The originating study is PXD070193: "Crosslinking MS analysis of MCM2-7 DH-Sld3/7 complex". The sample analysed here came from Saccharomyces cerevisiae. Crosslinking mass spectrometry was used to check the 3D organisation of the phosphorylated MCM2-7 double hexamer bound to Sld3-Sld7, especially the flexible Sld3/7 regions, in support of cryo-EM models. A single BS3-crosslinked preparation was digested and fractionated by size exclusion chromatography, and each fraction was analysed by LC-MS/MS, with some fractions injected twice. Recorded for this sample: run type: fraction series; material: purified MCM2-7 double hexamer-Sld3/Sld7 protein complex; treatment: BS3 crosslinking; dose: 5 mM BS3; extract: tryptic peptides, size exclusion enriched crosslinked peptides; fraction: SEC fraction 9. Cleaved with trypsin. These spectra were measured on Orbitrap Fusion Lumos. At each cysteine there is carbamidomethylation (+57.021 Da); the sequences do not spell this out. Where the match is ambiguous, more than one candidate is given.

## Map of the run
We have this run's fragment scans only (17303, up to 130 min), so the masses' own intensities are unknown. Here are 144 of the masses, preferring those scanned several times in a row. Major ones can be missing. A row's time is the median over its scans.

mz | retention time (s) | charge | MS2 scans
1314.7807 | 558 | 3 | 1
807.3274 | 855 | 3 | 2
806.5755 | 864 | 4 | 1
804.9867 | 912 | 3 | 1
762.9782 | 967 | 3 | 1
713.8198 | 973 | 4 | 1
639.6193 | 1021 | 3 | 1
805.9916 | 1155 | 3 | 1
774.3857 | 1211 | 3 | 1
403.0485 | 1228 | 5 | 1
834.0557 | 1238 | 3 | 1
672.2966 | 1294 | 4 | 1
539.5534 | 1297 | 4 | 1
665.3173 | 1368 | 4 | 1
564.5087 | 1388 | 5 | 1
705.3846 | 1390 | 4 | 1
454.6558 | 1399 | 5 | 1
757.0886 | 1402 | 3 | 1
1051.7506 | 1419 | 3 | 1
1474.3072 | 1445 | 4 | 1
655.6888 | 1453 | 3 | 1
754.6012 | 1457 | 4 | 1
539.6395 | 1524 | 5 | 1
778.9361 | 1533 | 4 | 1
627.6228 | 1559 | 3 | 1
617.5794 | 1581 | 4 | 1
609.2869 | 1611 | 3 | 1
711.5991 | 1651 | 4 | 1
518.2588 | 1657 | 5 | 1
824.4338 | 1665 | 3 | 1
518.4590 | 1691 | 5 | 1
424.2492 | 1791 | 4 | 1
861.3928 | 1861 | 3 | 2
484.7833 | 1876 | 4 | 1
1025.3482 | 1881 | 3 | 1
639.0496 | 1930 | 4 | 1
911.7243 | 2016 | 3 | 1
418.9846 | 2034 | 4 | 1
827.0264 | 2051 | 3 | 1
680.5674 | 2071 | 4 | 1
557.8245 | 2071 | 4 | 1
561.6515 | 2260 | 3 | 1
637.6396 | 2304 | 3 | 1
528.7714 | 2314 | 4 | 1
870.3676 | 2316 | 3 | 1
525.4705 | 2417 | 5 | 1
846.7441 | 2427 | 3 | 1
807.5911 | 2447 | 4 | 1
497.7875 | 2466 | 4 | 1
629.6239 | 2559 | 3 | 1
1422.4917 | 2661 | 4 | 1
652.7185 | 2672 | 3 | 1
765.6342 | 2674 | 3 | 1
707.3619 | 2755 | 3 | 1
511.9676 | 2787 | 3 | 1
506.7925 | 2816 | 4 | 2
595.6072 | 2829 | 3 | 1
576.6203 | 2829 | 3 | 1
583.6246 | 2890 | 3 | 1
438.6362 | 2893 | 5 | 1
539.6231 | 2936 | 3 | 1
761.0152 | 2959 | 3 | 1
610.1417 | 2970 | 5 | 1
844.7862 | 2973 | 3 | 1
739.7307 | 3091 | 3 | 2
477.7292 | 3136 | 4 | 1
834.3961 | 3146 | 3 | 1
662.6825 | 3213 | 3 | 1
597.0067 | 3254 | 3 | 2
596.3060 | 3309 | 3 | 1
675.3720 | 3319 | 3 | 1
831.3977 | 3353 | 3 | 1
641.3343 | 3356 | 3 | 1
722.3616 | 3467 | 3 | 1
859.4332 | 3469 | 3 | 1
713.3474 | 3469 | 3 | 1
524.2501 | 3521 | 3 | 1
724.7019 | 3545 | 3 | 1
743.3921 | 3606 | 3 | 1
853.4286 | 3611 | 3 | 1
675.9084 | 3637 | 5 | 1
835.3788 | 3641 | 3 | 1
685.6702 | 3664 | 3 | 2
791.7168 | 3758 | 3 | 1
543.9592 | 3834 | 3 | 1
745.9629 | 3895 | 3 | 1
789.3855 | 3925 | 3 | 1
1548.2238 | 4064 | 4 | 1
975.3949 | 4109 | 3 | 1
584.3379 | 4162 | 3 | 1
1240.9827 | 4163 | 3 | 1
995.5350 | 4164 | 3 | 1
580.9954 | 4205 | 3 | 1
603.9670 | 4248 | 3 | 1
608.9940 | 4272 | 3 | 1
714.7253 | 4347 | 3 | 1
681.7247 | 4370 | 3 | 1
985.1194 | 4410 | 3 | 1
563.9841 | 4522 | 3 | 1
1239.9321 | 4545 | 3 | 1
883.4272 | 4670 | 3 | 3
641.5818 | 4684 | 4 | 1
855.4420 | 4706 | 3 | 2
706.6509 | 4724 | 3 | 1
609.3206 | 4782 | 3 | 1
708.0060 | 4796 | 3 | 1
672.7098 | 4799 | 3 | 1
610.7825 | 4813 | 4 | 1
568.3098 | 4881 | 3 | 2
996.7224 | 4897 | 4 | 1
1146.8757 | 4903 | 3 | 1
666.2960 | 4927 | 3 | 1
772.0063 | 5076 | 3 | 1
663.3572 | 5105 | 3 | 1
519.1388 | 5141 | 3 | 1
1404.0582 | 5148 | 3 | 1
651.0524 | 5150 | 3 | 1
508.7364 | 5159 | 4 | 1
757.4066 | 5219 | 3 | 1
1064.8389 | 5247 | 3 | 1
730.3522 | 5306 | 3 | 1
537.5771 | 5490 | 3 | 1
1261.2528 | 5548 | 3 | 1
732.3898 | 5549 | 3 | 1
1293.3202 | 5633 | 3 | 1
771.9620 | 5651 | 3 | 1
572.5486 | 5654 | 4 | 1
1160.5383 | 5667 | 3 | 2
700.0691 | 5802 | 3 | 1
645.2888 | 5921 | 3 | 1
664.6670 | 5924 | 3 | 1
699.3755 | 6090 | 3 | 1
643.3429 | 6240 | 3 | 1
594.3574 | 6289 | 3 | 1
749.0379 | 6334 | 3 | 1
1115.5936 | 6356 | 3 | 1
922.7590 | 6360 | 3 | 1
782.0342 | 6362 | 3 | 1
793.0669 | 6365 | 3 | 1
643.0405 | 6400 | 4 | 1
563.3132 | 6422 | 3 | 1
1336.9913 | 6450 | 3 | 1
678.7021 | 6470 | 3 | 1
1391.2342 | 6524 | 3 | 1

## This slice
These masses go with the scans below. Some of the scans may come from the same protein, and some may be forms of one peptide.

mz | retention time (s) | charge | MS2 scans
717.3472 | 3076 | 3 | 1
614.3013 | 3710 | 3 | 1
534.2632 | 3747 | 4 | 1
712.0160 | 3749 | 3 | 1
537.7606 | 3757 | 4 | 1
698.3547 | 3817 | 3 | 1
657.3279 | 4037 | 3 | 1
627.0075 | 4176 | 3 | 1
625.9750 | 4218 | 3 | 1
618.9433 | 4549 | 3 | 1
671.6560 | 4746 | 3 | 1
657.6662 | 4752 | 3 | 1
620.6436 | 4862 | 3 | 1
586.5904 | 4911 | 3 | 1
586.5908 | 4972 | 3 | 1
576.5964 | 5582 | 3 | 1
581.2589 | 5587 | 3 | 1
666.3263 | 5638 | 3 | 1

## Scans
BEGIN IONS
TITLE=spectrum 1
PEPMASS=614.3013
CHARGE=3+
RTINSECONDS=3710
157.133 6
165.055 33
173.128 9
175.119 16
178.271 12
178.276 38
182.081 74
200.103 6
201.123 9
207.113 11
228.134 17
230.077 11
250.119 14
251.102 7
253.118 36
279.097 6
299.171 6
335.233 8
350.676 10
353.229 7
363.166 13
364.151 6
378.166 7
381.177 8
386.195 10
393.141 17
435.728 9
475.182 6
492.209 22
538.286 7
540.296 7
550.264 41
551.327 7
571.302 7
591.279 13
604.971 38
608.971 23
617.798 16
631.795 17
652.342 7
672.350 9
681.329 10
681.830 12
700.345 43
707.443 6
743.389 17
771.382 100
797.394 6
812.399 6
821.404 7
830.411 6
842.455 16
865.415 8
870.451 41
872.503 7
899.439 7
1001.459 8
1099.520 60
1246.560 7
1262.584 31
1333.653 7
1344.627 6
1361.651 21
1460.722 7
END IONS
Putative peptide: RPVMSEAVNDYVVQAY
Assignment confidence: very high
From: DNA replication licensing factor MCM7 (MCM7, P38132)
Assigned peaks:
182.08 → y_1
253.12 → y_2
381.18 → y_3
353.23 → b_3
571.30 → b_5
700.35 → b_6
350.68 → b_6++
771.38 → b_7
386.20 → b_7++
870.45 → b_8
435.73 → b_8++
1099.52 → b_10
550.26 → b_10++
1262.58 → b_11
631.80 → b_11++
1361.65 → b_12
681.33 → b_12++
1460.72 → b_13
830.41 → b_15++
363.17 → y_3-H2O
364.15 → y_3-NH3
1344.63 → b_12-NH3
821.40 → b_15-H2O++
672.35 → a_6
743.39 → a_7
842.46 → a_8
1333.65 → a_12
200.10 → int QA
228.13 → int VQ
230.08 → int ND
251.10 → int DY-CO
279.10 → int DY
299.17 → int VQA
378.17 → int DYV
393.14 → int NDY
492.21 → int VNDY
681.83 → b_12++ 13C

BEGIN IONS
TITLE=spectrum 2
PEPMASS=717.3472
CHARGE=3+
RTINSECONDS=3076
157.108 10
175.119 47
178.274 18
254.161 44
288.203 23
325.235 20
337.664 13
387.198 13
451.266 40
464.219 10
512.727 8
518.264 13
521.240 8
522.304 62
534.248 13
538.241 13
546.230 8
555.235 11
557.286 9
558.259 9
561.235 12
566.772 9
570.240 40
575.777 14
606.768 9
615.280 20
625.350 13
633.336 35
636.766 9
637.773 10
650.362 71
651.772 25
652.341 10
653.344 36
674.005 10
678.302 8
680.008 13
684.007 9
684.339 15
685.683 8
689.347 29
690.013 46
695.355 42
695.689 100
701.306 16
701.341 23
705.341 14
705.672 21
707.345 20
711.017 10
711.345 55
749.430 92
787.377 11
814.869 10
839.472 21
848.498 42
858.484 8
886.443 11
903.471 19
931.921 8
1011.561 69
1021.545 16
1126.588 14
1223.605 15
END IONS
Putative peptide: RPVM[Oxidation]SEAVNDYVVQAYIR with an aluminium ion in place of three protons (+23.958 Da); the site is not settled
Assignment confidence: high
From: DNA replication licensing factor MCM7 (MCM7, P38132)
Assigned peaks:
175.12 → y_1
288.20 → y_2
451.27 → y_3
522.30 → y_4
650.36 → y_5
749.43 → y_6
848.50 → y_7
1011.56 → y_8
575.78 → y_9++
254.16 → b_2
787.38 → b_7
886.44 → b_8
570.24 → b_10++
651.77 → b_11++
701.31 → b_12++
814.87 → b_14++
931.92 → b_16++
157.11 → y_1-H2O
633.34 → y_5-NH3
566.77 → y_9-H2O++
652.34 → b_6-CH4SO
561.24 → b_10-H2O++
325.24 → a_3
711.35 → precursor-H2O+++

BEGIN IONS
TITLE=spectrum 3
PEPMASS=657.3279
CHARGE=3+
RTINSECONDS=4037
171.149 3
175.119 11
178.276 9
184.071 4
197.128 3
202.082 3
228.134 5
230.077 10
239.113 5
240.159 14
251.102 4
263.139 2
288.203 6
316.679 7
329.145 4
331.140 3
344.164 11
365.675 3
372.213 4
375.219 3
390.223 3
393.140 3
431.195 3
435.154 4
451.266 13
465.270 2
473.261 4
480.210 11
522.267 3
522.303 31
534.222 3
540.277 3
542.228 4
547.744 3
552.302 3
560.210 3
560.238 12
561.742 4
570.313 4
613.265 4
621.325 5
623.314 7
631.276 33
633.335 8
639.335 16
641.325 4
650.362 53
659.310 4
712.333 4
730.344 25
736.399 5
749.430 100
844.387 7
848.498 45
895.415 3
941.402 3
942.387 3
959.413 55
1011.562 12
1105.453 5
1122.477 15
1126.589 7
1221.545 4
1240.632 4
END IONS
Compared with scan 2, the neutral mass is about 180.06 Da lighter. Recurring here: scan 2's y_1, y_2, y_3, y_4, y_5, y_6, y_7 and y_8.
Putative peptide: PVM[Oxidation]SEAVNDYVVQAYIR
Assignment confidence: very high
From: DNA replication licensing factor MCM7 (MCM7, P38132)
Assigned peaks:
175.12 → y_1
288.20 → y_2
451.27 → y_3
522.30 → y_4
650.36 → y_5
749.43 → y_6
375.22 → y_6++
848.50 → y_7
1011.56 → y_8
1126.59 → y_9
1240.63 → y_10
197.13 → b_2
344.16 → b_3
431.20 → b_4
560.24 → b_5
631.28 → b_6
730.34 → b_7
844.39 → b_8
959.41 → b_9
1122.48 → b_10
1221.55 → b_11
633.34 → y_5-NH3
542.23 → b_5-H2O
613.27 → b_6-H2O
712.33 → b_7-H2O
895.42 → b_9-CH4SO
941.40 → b_9-H2O
942.39 → b_9-NH3
1105.45 → b_10-NH3
202.08 → int ND-CO
228.13 → int VQ
230.08 → int ND
263.14 → int YV
329.15 → int VND
393.14 → int NDY
435.15 → int M[Oxidation]SEA

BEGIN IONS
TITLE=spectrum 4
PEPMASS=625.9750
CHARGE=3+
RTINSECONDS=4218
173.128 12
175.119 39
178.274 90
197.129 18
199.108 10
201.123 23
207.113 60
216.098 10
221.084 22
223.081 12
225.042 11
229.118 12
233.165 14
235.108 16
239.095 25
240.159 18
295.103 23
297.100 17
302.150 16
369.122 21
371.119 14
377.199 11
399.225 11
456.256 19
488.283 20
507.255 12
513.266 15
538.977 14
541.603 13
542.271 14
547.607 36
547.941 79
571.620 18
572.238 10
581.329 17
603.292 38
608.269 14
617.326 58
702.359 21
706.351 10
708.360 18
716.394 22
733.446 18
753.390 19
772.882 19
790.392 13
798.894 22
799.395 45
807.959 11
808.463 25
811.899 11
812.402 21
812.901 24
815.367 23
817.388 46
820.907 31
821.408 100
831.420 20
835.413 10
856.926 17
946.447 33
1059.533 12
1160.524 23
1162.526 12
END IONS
Putative peptide: RLADM[Oxidation]VDIDDVEEALR
Assignment confidence: very high
From: DNA replication licensing factor MCM7 (MCM7, P38132)
Assigned peaks:
175.12 → y_1
488.28 → y_4
617.33 → y_5
716.39 → y_6
831.42 → y_7
946.45 → y_8
1059.53 → y_9
456.26 → b_4
603.29 → b_5
302.15 → b_5++
702.36 → b_6
817.39 → b_7
1160.52 → b_10
753.39 → b_7-CH4SO

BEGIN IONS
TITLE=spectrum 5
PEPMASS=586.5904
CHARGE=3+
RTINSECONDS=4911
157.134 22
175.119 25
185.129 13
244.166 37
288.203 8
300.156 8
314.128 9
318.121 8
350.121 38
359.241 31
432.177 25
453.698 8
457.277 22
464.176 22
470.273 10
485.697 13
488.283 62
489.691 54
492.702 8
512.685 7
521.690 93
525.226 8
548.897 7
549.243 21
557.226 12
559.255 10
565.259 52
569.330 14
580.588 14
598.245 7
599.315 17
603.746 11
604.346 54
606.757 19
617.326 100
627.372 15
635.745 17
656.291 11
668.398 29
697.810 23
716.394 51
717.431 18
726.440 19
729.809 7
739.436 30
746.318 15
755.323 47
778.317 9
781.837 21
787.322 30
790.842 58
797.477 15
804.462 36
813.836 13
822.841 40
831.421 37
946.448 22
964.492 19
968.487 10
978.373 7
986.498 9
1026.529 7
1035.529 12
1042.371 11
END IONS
Compared with scan 4, this peptide measures about 118.15 Da lighter. Recurring here: scan 4's y_1, y_4, y_5, y_6, y_7 and y_8. Shifted by that mass: that scan's b_10 to 1042.37 (b_9 here).
Putative peptide: LADM[Oxidation]VDIDDVEEALR + a calcium ion in place of two protons (+37.947 Da) (site open)
Assignment confidence: high
From: DNA replication licensing factor MCM7 (MCM7, P38132)
Assigned peaks:
175.12 → y_1
288.20 → y_2
359.24 → y_3
488.28 → y_4
617.33 → y_5
716.39 → y_6
831.42 → y_7
946.45 → y_8
606.76 → y_10++
656.29 → y_11++
729.81 → y_12++
787.32 → y_13++
822.84 → y_14++
548.90 → y_14+++
185.13 → b_2
300.16 → b_3
1042.37 → b_9
470.27 → y_4-H2O
599.32 → y_5-H2O
598.25 → y_10-NH3++
697.81 → y_12-CH4SO++
755.32 → y_13-CH4SO++
778.32 → y_13-H2O++
790.84 → y_14-CH4SO++
813.84 → y_14-H2O++
978.37 → b_9-CH4SO
157.13 → a_2
565.26 → precursor-CH4SO+++
580.59 → precursor-H2O+++

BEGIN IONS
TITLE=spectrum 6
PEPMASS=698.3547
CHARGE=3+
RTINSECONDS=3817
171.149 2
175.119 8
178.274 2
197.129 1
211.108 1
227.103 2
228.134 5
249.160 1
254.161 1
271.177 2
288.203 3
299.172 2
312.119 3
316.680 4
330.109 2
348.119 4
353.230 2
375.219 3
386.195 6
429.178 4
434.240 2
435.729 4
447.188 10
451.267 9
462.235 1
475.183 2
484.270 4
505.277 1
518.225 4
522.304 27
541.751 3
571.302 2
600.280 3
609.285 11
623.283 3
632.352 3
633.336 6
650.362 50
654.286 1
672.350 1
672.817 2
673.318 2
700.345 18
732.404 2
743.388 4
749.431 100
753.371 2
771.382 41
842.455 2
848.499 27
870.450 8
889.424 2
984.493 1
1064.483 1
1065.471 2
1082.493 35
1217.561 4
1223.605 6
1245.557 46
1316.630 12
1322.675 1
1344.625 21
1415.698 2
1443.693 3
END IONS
Relative to scan 1, the neutral mass is about 252.16 Da heavier. The peaks in common include that scan's b_3, b_5, b_6, b_7, b_7++, b_8 and b_8++.
Putative peptide: RPVMSEAVN[Ammonia-loss]DYVVQAYIR
Assignment confidence: low
From: DNA replication licensing factor MCM7 (MCM7, P38132), if the peptide is right
Assigned peaks:
175.12 → y_1
288.20 → y_2
451.27 → y_3
522.30 → y_4
650.36 → y_5
749.43 → y_6
375.22 → y_6++
848.50 → y_7
1223.61 → y_10
1322.68 → y_11
254.16 → b_2
353.23 → b_3
484.27 → b_4
571.30 → b_5
700.35 → b_6
771.38 → b_7
386.20 → b_7++
870.45 → b_8
435.73 → b_8++
1082.49 → b_10
541.75 → b_10++
1245.56 → b_11
623.28 → b_11++
1344.63 → b_12
672.82 → b_12++
1443.69 → b_13
271.18 → y_2-NH3
434.24 → y_3-NH3
505.28 → y_4-NH3
633.34 → y_5-NH3
732.40 → y_6-NH3
753.37 → b_7-H2O
1064.48 → b_10-H2O
1065.47 → b_10-NH3
672.35 → a_6
743.39 → a_7
842.46 → a_8
1217.56 → a_11
1316.63 → a_12
1415.70 → a_13
197.13 → int PV
228.13 → int VQ
299.17 → int VQA
312.12 → int VN[Ammonia-loss]D
447.19 → int VMSE
462.24 → int VQAY
475.18 → int VN[Ammonia-loss]DY
673.32 → b_12++ 13C

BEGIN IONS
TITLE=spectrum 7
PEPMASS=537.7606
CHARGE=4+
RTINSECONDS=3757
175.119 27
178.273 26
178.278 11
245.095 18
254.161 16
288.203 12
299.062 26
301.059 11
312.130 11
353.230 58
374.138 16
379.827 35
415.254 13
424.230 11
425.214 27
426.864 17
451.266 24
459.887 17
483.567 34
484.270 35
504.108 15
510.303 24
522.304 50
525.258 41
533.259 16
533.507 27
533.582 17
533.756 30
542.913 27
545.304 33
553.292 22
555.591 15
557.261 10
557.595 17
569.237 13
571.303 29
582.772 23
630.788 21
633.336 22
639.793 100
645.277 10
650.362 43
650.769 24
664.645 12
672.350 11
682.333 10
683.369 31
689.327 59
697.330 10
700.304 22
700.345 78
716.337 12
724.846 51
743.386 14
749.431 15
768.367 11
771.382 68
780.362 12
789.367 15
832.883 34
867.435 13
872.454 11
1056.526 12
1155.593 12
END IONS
Against scan 1, this peptide measures about 307.13 Da heavier. Recurring here: that scan's b_3, b_5, b_6 and b_7.
Putative peptide: RPVMSEAVNDYVVQAYIR, carrying a calcium ion in place of two protons (+37.947 Da) at an undetermined site
Assignment confidence: high
From: DNA replication licensing factor MCM7 (MCM7, P38132)
Assigned peaks:
175.12 → y_1
288.20 → y_2
451.27 → y_3
522.30 → y_4
650.36 → y_5
749.43 → y_6
582.77 → y_9++
639.79 → y_10++
689.33 → y_11++
724.85 → y_12++
789.37 → y_13++
832.88 → y_14++
254.16 → b_2
353.23 → b_3
484.27 → b_4
571.30 → b_5
700.35 → b_6
771.38 → b_7
569.24 → b_10++
650.77 → b_11++
700.30 → b_12++
633.34 → y_5-NH3
630.79 → y_10-H2O++
716.34 → y_12-NH3++
780.36 → y_13-H2O++
553.29 → b_5-H2O
682.33 → b_6-H2O
672.35 → a_6
743.39 → a_7
533.26 → precursor-H2O++++
533.51 → precursor-NH3++++
533.76 → precursor-NH3++++ 13C

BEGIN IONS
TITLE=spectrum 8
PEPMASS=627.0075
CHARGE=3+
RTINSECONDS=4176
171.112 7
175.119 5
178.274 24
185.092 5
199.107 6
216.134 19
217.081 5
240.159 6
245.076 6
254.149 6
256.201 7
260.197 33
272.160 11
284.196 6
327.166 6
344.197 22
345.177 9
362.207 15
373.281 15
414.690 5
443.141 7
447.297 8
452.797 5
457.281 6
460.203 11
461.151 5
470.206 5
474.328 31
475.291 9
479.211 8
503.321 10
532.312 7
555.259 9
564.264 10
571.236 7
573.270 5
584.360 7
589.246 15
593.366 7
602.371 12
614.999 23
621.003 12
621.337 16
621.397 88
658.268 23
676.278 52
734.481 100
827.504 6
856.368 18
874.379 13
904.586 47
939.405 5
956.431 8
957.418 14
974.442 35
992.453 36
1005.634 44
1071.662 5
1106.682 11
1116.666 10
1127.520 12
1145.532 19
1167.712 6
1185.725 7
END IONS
Putative peptide: SKEDESPTTK[Acetyl]IFTIIK
Assignment confidence: high
From: DNA replication licensing factor MCM7 (MCM7, P38132)
Assigned peaks:
260.20 → y_2
373.28 → y_3
474.33 → y_4
621.40 → y_5
734.48 → y_6
904.59 → y_7
452.80 → y_7++
1005.63 → y_8
503.32 → y_8++
1106.68 → y_9
602.37 → y_10++
216.13 → b_2
345.18 → b_3
460.20 → b_4
589.25 → b_5
676.28 → b_6
874.38 → b_8
1145.53 → b_10
573.27 → b_10++
1185.73 → y_10-H2O
593.37 → y_10-H2O++
199.11 → b_2-NH3
327.17 → b_3-H2O
571.24 → b_5-H2O
658.27 → b_6-H2O
856.37 → b_8-H2O
957.42 → b_9-H2O
479.21 → b_9-H2O++
1127.52 → b_10-H2O
564.26 → b_10-H2O++
621.00 → precursor-H2O+++
621.34 → precursor-NH3+++
185.09 → int SP
217.08 → int ES
245.08 → int ED
254.15 → int TK[Acetyl]-H2O
256.20 → int K[Acetyl]I-CO
272.16 → int TK[Acetyl]
284.20 → int K[Acetyl]I
344.20 → int IFT-H2O
362.21 → int IFT
461.15 → int EDES
475.29 → int IFTI
532.31 → int TK[Acetyl]IF

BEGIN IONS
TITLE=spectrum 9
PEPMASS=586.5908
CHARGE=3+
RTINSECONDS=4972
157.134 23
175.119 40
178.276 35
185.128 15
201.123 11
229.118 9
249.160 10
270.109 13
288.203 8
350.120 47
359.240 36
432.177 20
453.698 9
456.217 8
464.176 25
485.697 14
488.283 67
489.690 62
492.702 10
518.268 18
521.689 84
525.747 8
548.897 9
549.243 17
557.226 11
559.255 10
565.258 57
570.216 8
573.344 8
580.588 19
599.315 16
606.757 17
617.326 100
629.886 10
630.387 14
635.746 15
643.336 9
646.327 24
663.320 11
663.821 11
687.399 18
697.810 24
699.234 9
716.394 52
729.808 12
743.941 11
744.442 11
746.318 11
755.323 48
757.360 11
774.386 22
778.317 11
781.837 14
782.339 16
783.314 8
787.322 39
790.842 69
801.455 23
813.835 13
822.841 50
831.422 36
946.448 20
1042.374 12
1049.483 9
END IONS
The same precursor as scan 5. A modification may sit on another residue here, which would move the fragments between the two sites. The peaks in common include scan 5's y_5, y_6, y_7, y_10++, y_12++, y_13++, y_14++ and y_14+++.
Putative peptide: LADM[Oxidation]VDIDDVEEALR, carrying a calcium ion in place of two protons (+37.947 Da) at an undetermined site
Assignment confidence: high
From: DNA replication licensing factor MCM7 (MCM7, P38132)
Assigned peaks:
175.12 → y_1
288.20 → y_2
359.24 → y_3
488.28 → y_4
617.33 → y_5
716.39 → y_6
831.42 → y_7
492.70 → y_8++
549.24 → y_9++
606.76 → y_10++
729.81 → y_12++
787.32 → y_13++
822.84 → y_14++
548.90 → y_14+++
185.13 → b_2
1042.37 → b_9
599.32 → y_5-H2O
697.81 → y_12-CH4SO++
755.32 → y_13-CH4SO++
778.32 → y_13-H2O++
790.84 → y_14-CH4SO++
813.84 → y_14-H2O++
157.13 → a_2
565.26 → precursor-CH4SO+++
580.59 → precursor-H2O+++
201.12 → int DI-CO
229.12 → int DI

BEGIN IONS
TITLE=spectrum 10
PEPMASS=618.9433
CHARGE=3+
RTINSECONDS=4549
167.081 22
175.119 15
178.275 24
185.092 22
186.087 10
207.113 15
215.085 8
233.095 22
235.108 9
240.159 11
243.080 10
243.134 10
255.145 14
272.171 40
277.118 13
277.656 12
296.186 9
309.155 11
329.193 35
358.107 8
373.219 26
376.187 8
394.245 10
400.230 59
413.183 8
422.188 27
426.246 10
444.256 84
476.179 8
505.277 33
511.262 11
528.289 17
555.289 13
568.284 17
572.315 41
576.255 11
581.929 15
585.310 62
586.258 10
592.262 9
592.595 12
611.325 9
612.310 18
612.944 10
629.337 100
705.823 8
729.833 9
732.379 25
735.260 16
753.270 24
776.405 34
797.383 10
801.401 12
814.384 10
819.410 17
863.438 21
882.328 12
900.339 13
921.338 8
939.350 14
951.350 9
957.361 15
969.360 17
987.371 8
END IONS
Putative peptide: REM[Oxidation]DS[Phospho]KFSFGQATPR picked at isotope +2
Assignment confidence: high
From: DNA replication licensing factor MCM7 (MCM7, P38132)
Assigned peaks:
175.12 → y_1
272.17 → y_2
373.22 → y_3
444.26 → y_4
572.32 → y_5
629.34 → y_6
776.41 → y_7
863.44 → y_8
358.11 → b_5++
255.15 → y_2-NH3
426.25 → y_4-H2O
555.29 → y_5-NH3
277.66 → y_5-H2O++
611.33 → y_6-H2O
612.31 → y_6-NH3
592.26 → b_10-H3PO4++

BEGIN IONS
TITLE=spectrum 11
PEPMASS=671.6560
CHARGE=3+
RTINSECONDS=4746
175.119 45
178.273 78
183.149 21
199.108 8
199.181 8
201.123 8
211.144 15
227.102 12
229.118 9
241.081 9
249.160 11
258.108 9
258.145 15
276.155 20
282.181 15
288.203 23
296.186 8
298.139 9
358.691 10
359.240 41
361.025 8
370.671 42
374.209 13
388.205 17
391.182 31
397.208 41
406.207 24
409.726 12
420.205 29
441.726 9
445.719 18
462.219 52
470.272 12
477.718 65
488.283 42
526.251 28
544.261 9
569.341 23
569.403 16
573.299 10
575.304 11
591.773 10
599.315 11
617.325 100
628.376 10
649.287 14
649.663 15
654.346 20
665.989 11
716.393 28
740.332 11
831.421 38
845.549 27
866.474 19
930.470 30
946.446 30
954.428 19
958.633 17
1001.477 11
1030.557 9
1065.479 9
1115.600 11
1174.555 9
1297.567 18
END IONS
Putative peptide: not identified

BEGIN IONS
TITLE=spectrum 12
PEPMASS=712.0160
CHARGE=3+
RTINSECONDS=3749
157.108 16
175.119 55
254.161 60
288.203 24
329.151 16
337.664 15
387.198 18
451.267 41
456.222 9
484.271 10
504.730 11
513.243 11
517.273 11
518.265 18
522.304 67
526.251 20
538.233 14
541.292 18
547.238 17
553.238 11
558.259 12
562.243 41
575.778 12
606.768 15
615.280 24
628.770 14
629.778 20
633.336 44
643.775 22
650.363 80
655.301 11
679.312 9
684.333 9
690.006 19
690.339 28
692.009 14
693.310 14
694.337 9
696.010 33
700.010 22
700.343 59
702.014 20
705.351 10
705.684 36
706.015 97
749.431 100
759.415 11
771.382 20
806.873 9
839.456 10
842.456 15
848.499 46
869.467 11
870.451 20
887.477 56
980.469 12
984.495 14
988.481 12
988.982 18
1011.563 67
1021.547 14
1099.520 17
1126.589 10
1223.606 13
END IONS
Against scan 2, this peptide measures about 15.99 Da lighter. Recurring here: scan 2's y_2, y_3, y_4, y_5, y_6, y_7, y_8 and y_9++. Shifted by that mass, divided by the ion's charge: scan 2's b_7 to 771.38, b_8 to 870.45, b_10++ to 562.24, b_11++ to 643.78, b_12++ to 693.31.
Putative peptide: RPVMSEAVNDYVVQAYIR with an aluminium ion in place of three protons (+23.958 Da) (unlocalised)
Assignment confidence: high
From: DNA replication licensing factor MCM7 (MCM7, P38132)
Assigned peaks:
175.12 → y_1
288.20 → y_2
451.27 → y_3
522.30 → y_4
650.36 → y_5
749.43 → y_6
848.50 → y_7
1011.56 → y_8
575.78 → y_9++
254.16 → b_2
484.27 → b_4
700.34 → b_6
771.38 → b_7
870.45 → b_8
984.50 → b_9
562.24 → b_10++
643.78 → b_11++
693.31 → b_12++
806.87 → b_14++
980.47 → b_17++
157.11 → y_1-H2O
633.34 → y_5-NH3
553.24 → b_10-H2O++
842.46 → a_8
706.02 → precursor-H2O+++
615.28 → int PVMSEA

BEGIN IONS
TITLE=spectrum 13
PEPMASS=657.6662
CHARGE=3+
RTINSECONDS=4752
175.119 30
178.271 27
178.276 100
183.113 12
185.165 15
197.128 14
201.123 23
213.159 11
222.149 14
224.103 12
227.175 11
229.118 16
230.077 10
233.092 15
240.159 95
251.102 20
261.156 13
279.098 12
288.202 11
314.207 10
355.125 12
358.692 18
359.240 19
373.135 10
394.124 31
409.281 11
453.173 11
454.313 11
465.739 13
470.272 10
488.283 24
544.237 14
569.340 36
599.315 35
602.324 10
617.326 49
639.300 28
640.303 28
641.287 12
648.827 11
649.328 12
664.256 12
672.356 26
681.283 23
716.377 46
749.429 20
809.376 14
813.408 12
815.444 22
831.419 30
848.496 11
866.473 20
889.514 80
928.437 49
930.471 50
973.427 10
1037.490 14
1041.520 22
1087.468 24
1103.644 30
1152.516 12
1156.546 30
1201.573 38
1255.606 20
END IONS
Against scan 4, the neutral mass is about 95.07 Da heavier. Shared peaks include scan 4's y_1, y_4, y_5 and y_7. Shifted by that mass: that scan's b_10 to 1255.61 (b_11 here), y_8 to 1041.52 (y_9 here).
Putative peptide: LRLADM[Oxidation]VDID[Dehydrated]DVEEALR
Assignment confidence: low
Other possibilities: LRLADM[Oxidation]VDIDD[Dehydrated]VEEALR, very low
Too few site-determining ions to place the modification firmly.
From: DNA replication licensing factor MCM7 (MCM7, P38132)
Assigned peaks, assuming the first:
175.12 → y_1
288.20 → y_2
359.24 → y_3
488.28 → y_4
617.33 → y_5
831.42 → y_7
928.44 → y_8
1041.52 → y_9
1156.55 → y_10
454.31 → b_4
569.34 → b_5
716.38 → b_6
358.69 → b_6++
815.44 → b_7
930.47 → b_8
465.74 → b_8++
1255.61 → b_11
470.27 → y_4-H2O
599.32 → y_5-H2O
813.41 → y_7-H2O
866.47 → b_8-CH4SO

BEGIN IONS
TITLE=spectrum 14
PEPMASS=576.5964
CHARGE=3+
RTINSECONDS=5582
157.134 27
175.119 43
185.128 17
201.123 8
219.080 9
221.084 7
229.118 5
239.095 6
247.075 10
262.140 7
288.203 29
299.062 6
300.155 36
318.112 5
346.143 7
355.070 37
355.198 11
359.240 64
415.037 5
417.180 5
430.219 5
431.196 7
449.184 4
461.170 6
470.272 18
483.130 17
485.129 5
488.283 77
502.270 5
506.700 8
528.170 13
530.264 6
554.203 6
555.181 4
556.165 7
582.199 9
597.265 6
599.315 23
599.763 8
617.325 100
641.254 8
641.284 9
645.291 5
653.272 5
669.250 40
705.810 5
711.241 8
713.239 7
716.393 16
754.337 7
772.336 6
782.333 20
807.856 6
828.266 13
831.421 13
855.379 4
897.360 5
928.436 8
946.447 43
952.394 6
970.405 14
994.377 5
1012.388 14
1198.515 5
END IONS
Compared with scan 5, this peptide measures about 29.98 Da lighter. Recurring here: scan 5's y_1, y_2, y_3, y_4, y_5, y_6, y_7 and y_8. Shifted by that mass, divided by the ion's charge: that scan's b_9 to 1012.39, y_13++ to 772.34, y_14++ to 807.86.
Putative peptide: LADMVDIDDVEEALR plus an aluminium ion in place of three protons (+23.958 Da), site not determined
Assignment confidence: high
From: DNA replication licensing factor MCM7 (MCM7, P38132)
Assigned peaks:
175.12 → y_1
288.20 → y_2
359.24 → y_3
488.28 → y_4
617.33 → y_5
716.39 → y_6
831.42 → y_7
946.45 → y_8
1198.52 → y_10
599.76 → y_10++
772.34 → y_13++
807.86 → y_14++
185.13 → b_2
300.16 → b_3
431.20 → b_4
530.26 → b_5
669.25 → b_6
782.33 → b_7
897.36 → b_8
1012.39 → b_9
470.27 → y_4-H2O
599.32 → y_5-H2O
928.44 → y_8-H2O
705.81 → y_12-H2O++
994.38 → b_9-H2O
157.13 → a_2
502.27 → a_5
641.25 → a_6
754.34 → a_7
201.12 → int ID-CO
219.08 → int DM-CO
229.12 → int ID
247.08 → int DM
318.11 → int ADM
346.14 → int DMV
417.18 → int ADMV
483.13 → int D[Cation:Al]IDD
485.13 → int DMVD[Cation:Al]

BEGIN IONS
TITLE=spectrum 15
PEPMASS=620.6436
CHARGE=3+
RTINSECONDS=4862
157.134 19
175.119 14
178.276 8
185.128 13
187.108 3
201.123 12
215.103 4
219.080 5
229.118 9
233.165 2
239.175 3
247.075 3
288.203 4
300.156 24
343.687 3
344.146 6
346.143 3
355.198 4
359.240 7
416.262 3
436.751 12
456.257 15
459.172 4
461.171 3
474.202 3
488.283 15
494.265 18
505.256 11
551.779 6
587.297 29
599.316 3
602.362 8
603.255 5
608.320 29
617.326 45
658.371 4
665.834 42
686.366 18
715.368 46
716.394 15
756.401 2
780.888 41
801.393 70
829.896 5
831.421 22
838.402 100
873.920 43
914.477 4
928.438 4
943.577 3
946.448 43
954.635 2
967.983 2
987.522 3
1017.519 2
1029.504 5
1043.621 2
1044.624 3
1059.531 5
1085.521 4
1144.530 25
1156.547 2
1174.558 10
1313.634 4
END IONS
Against scan 4, this peptide measures about 15.99 Da lighter. Shared peaks include scan 4's b_4, y_1, y_4, y_5, y_6, y_7, y_8 and y_9. Shifted by that mass: that scan's b_5 to 587.30, b_6 to 686.37, b_7 to 801.39, b_10 to 1144.53.
Putative peptide: RLADMVDIDDVEEALR
Assignment confidence: very high
From: DNA replication licensing factor MCM7 (MCM7, P38132)
Assigned peaks:
175.12 → y_1
288.20 → y_2
359.24 → y_3
488.28 → y_4
617.33 → y_5
716.39 → y_6
831.42 → y_7
946.45 → y_8
1059.53 → y_9
1174.56 → y_10
456.26 → b_4
587.30 → b_5
686.37 → b_6
343.69 → b_6++
801.39 → b_7
914.48 → b_8
1029.50 → b_9
1144.53 → b_10
599.32 → y_5-H2O
928.44 → y_8-H2O
1156.55 → y_10-H2O
658.37 → a_6
157.13 → int LA-CO
185.13 → int LA
187.11 → int VD-CO
201.12 → int DI-CO
215.10 → int VD
219.08 → int DM-CO
229.12 → int DI
247.08 → int DM
300.16 → int LAD
344.15 → int DID
346.14 → int DMV
459.17 → int DIDD
461.17 → int DMVD

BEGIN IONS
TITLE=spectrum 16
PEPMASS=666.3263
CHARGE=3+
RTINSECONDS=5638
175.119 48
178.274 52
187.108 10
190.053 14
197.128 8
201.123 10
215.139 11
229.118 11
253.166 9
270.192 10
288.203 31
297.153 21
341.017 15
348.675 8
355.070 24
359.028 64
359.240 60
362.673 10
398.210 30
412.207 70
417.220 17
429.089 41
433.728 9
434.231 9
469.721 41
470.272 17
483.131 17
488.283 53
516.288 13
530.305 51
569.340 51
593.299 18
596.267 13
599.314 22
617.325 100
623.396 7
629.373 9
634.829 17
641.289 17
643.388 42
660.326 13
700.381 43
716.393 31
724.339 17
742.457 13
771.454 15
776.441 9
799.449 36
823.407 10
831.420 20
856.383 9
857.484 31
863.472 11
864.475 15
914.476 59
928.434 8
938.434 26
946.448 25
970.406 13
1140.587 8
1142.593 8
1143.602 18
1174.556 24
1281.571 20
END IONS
Relative to scan 14, the neutral mass is about 269.19 Da heavier. Shared peaks include scan 14's y_1, y_2, y_3, y_4, y_5, y_6, y_7 and y_8. Moved by the same mass: scan 14's b_6 to 938.43 (b_8 here), b_9 to 1281.57 (b_11 here).
Putative peptide: LRLADMVDIDDVEEALR with an aluminium ion in place of three protons (+23.958 Da); the site is not settled
Assignment confidence: high
From: DNA replication licensing factor MCM7 (MCM7, P38132)
Assigned peaks:
175.12 → y_1
288.20 → y_2
359.24 → y_3
488.28 → y_4
617.33 → y_5
716.39 → y_6
831.42 → y_7
946.45 → y_8
1174.56 → y_10
270.19 → b_2
593.30 → b_5
297.15 → b_5++
724.34 → b_6
362.67 → b_6++
823.41 → b_7
412.21 → b_7++
938.43 → b_8
469.72 → b_8++
1281.57 → b_11
641.29 → b_11++
470.27 → y_4-H2O
599.31 → y_5-H2O
928.43 → y_8-H2O
253.17 → b_2-NH3
660.33 → precursor-H2O+++
201.12 → int DI-CO
229.12 → int DI

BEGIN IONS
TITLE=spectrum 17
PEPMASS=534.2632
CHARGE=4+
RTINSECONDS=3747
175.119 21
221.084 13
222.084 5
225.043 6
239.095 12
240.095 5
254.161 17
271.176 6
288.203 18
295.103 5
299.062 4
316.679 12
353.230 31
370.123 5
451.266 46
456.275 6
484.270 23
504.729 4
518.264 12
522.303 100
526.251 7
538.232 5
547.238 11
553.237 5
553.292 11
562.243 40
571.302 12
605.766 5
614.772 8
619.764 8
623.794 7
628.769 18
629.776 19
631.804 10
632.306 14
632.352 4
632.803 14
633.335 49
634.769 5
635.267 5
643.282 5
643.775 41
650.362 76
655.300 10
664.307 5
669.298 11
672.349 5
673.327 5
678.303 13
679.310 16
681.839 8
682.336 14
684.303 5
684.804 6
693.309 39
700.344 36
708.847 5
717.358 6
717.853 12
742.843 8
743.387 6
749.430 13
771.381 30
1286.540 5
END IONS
Same neutral mass as scan 12, in a different charge state and at about the same time. Shared peaks include that scan's b_11++, b_12++, y_1, y_2, y_3, y_4, y_5 and y_6.
Putative peptide: RPVMSEAVNDYVVQAYIR and an aluminium ion in place of three protons (+23.958 Da), position not fixed by the fragments
Assignment confidence: high
From: DNA replication licensing factor MCM7 (MCM7, P38132)
Assigned peaks:
175.12 → y_1
288.20 → y_2
451.27 → y_3
522.30 → y_4
650.36 → y_5
749.43 → y_6
632.80 → y_10++
682.34 → y_11++
717.85 → y_12++
254.16 → b_2
353.23 → b_3
484.27 → b_4
571.30 → b_5
700.34 → b_6
771.38 → b_7
562.24 → b_10++
1286.54 → b_11
643.78 → b_11++
693.31 → b_12++
742.84 → b_13++
271.18 → y_2-NH3
633.34 → y_5-NH3
623.79 → y_10-H2O++
673.33 → y_11-H2O++
708.85 → y_12-H2O++
553.29 → b_5-H2O
553.24 → b_10-H2O++
634.77 → b_11-H2O++
635.27 → b_11-NH3++
684.30 → b_12-H2O++
456.28 → a_4
672.35 → a_6
743.39 → a_7
684.80 → b_12-H2O++ 13C

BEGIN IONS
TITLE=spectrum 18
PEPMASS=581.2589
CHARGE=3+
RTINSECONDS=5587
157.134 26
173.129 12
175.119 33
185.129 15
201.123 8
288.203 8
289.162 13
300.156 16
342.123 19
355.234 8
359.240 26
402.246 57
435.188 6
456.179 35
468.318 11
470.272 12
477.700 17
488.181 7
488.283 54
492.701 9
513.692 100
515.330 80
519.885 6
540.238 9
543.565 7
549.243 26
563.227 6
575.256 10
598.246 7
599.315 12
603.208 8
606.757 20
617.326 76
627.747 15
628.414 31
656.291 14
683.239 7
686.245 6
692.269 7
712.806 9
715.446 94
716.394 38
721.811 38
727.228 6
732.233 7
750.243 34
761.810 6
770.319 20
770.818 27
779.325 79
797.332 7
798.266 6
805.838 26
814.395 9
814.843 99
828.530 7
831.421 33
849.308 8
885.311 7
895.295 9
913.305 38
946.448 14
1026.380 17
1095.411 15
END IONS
Compared with scan 5, this peptide measures about 15.99 Da lighter. Recurring here: that scan's y_3, y_4, y_5, y_6, y_7, y_8, y_10++ and y_11++. Shifted by that mass, divided by the ion's charge: scan 5's b_9 to 1026.38, y_12++ to 721.81, y_13++ to 779.33, y_14++ to 814.84, y_14+++ to 543.57.
Putative peptide: LADMVDIDDVEEALR with a calcium ion in place of two protons (+37.947 Da) (unlocalised)
Assignment confidence: high
From: DNA replication licensing factor MCM7 (MCM7, P38132)
Assigned peaks:
175.12 → y_1
288.20 → y_2
359.24 → y_3
488.28 → y_4
617.33 → y_5
716.39 → y_6
831.42 → y_7
946.45 → y_8
606.76 → y_10++
656.29 → y_11++
721.81 → y_12++
779.33 → y_13++
519.89 → y_13+++
814.84 → y_14++
543.57 → y_14+++
185.13 → b_2
300.16 → b_3
683.24 → b_6
1026.38 → b_9
470.27 → y_4-H2O
599.32 → y_5-H2O
814.40 → y_7-NH3
598.25 → y_10-NH3++
712.81 → y_12-H2O++
770.32 → y_13-H2O++
770.82 → y_13-NH3++
805.84 → y_14-H2O++
157.13 → a_2
575.26 → precursor-H2O+++

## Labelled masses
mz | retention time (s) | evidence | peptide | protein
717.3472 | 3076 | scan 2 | RPVM[Oxidation]SEAVNDYVVQAYIR and an aluminium ion in place of three protons (+23.958 Da), position not fixed by the fragments | MCM7
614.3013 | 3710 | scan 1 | RPVMSEAVNDYVVQAY | MCM7
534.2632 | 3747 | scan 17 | RPVMSEAVNDYVVQAYIR, carrying an aluminium ion in place of three protons (+23.958 Da) at an undetermined site | MCM7
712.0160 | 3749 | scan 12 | RPVMSEAVNDYVVQAYIR plus an aluminium ion in place of three protons (+23.958 Da), site not determined | MCM7
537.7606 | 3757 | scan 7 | RPVMSEAVNDYVVQAYIR + a calcium ion in place of two protons (+37.947 Da) (site open) | MCM7
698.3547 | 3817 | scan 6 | RPVMSEAVN[Ammonia-loss]DYVVQAYIR (uncertain) | MCM7, if the peptide is right
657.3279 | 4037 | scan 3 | PVM[Oxidation]SEAVNDYVVQAYIR | MCM7
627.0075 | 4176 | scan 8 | SKEDESPTTK[Acetyl]IFTIIK | MCM7
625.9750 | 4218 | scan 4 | RLADM[Oxidation]VDIDDVEEALR | MCM7
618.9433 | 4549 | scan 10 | REM[Oxidation]DS[Phospho]KFSFGQATPR picked at isotope +2 | MCM7
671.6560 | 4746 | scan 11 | unassigned | -
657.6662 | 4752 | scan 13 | LRLADM[Oxidation]VDID[Dehydrated]DVEEALR (site uncertain) | MCM7
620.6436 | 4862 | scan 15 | RLADMVDIDDVEEALR | MCM7
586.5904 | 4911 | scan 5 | LADM[Oxidation]VDIDDVEEALR with a calcium ion in place of two protons (+37.947 Da) (unlocalised) | MCM7
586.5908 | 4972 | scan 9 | LADM[Oxidation]VDIDDVEEALR + a calcium ion in place of two protons (+37.947 Da) (site open) | MCM7
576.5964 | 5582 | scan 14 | LADMVDIDDVEEALR + an aluminium ion in place of three protons (+23.958 Da) (site open) | MCM7
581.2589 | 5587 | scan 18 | LADMVDIDDVEEALR plus a calcium ion in place of two protons (+37.947 Da), site not determined | MCM7
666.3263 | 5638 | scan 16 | LRLADMVDIDDVEEALR and an aluminium ion in place of three protons (+23.958 Da), position not fixed by the fragments | MCM7

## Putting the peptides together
- Scans 1, 2, 3, 4, 5, 7, 8, 9, 10, 12, 13, 14, 15, 16, 17 and 18: 8 peptides of DNA replication licensing factor MCM7 (MCM7, P38132). These scans cover residues 649-666, 673-687, 702-718 and 734-749 of its 845 residues. Scan 6 may belong here too.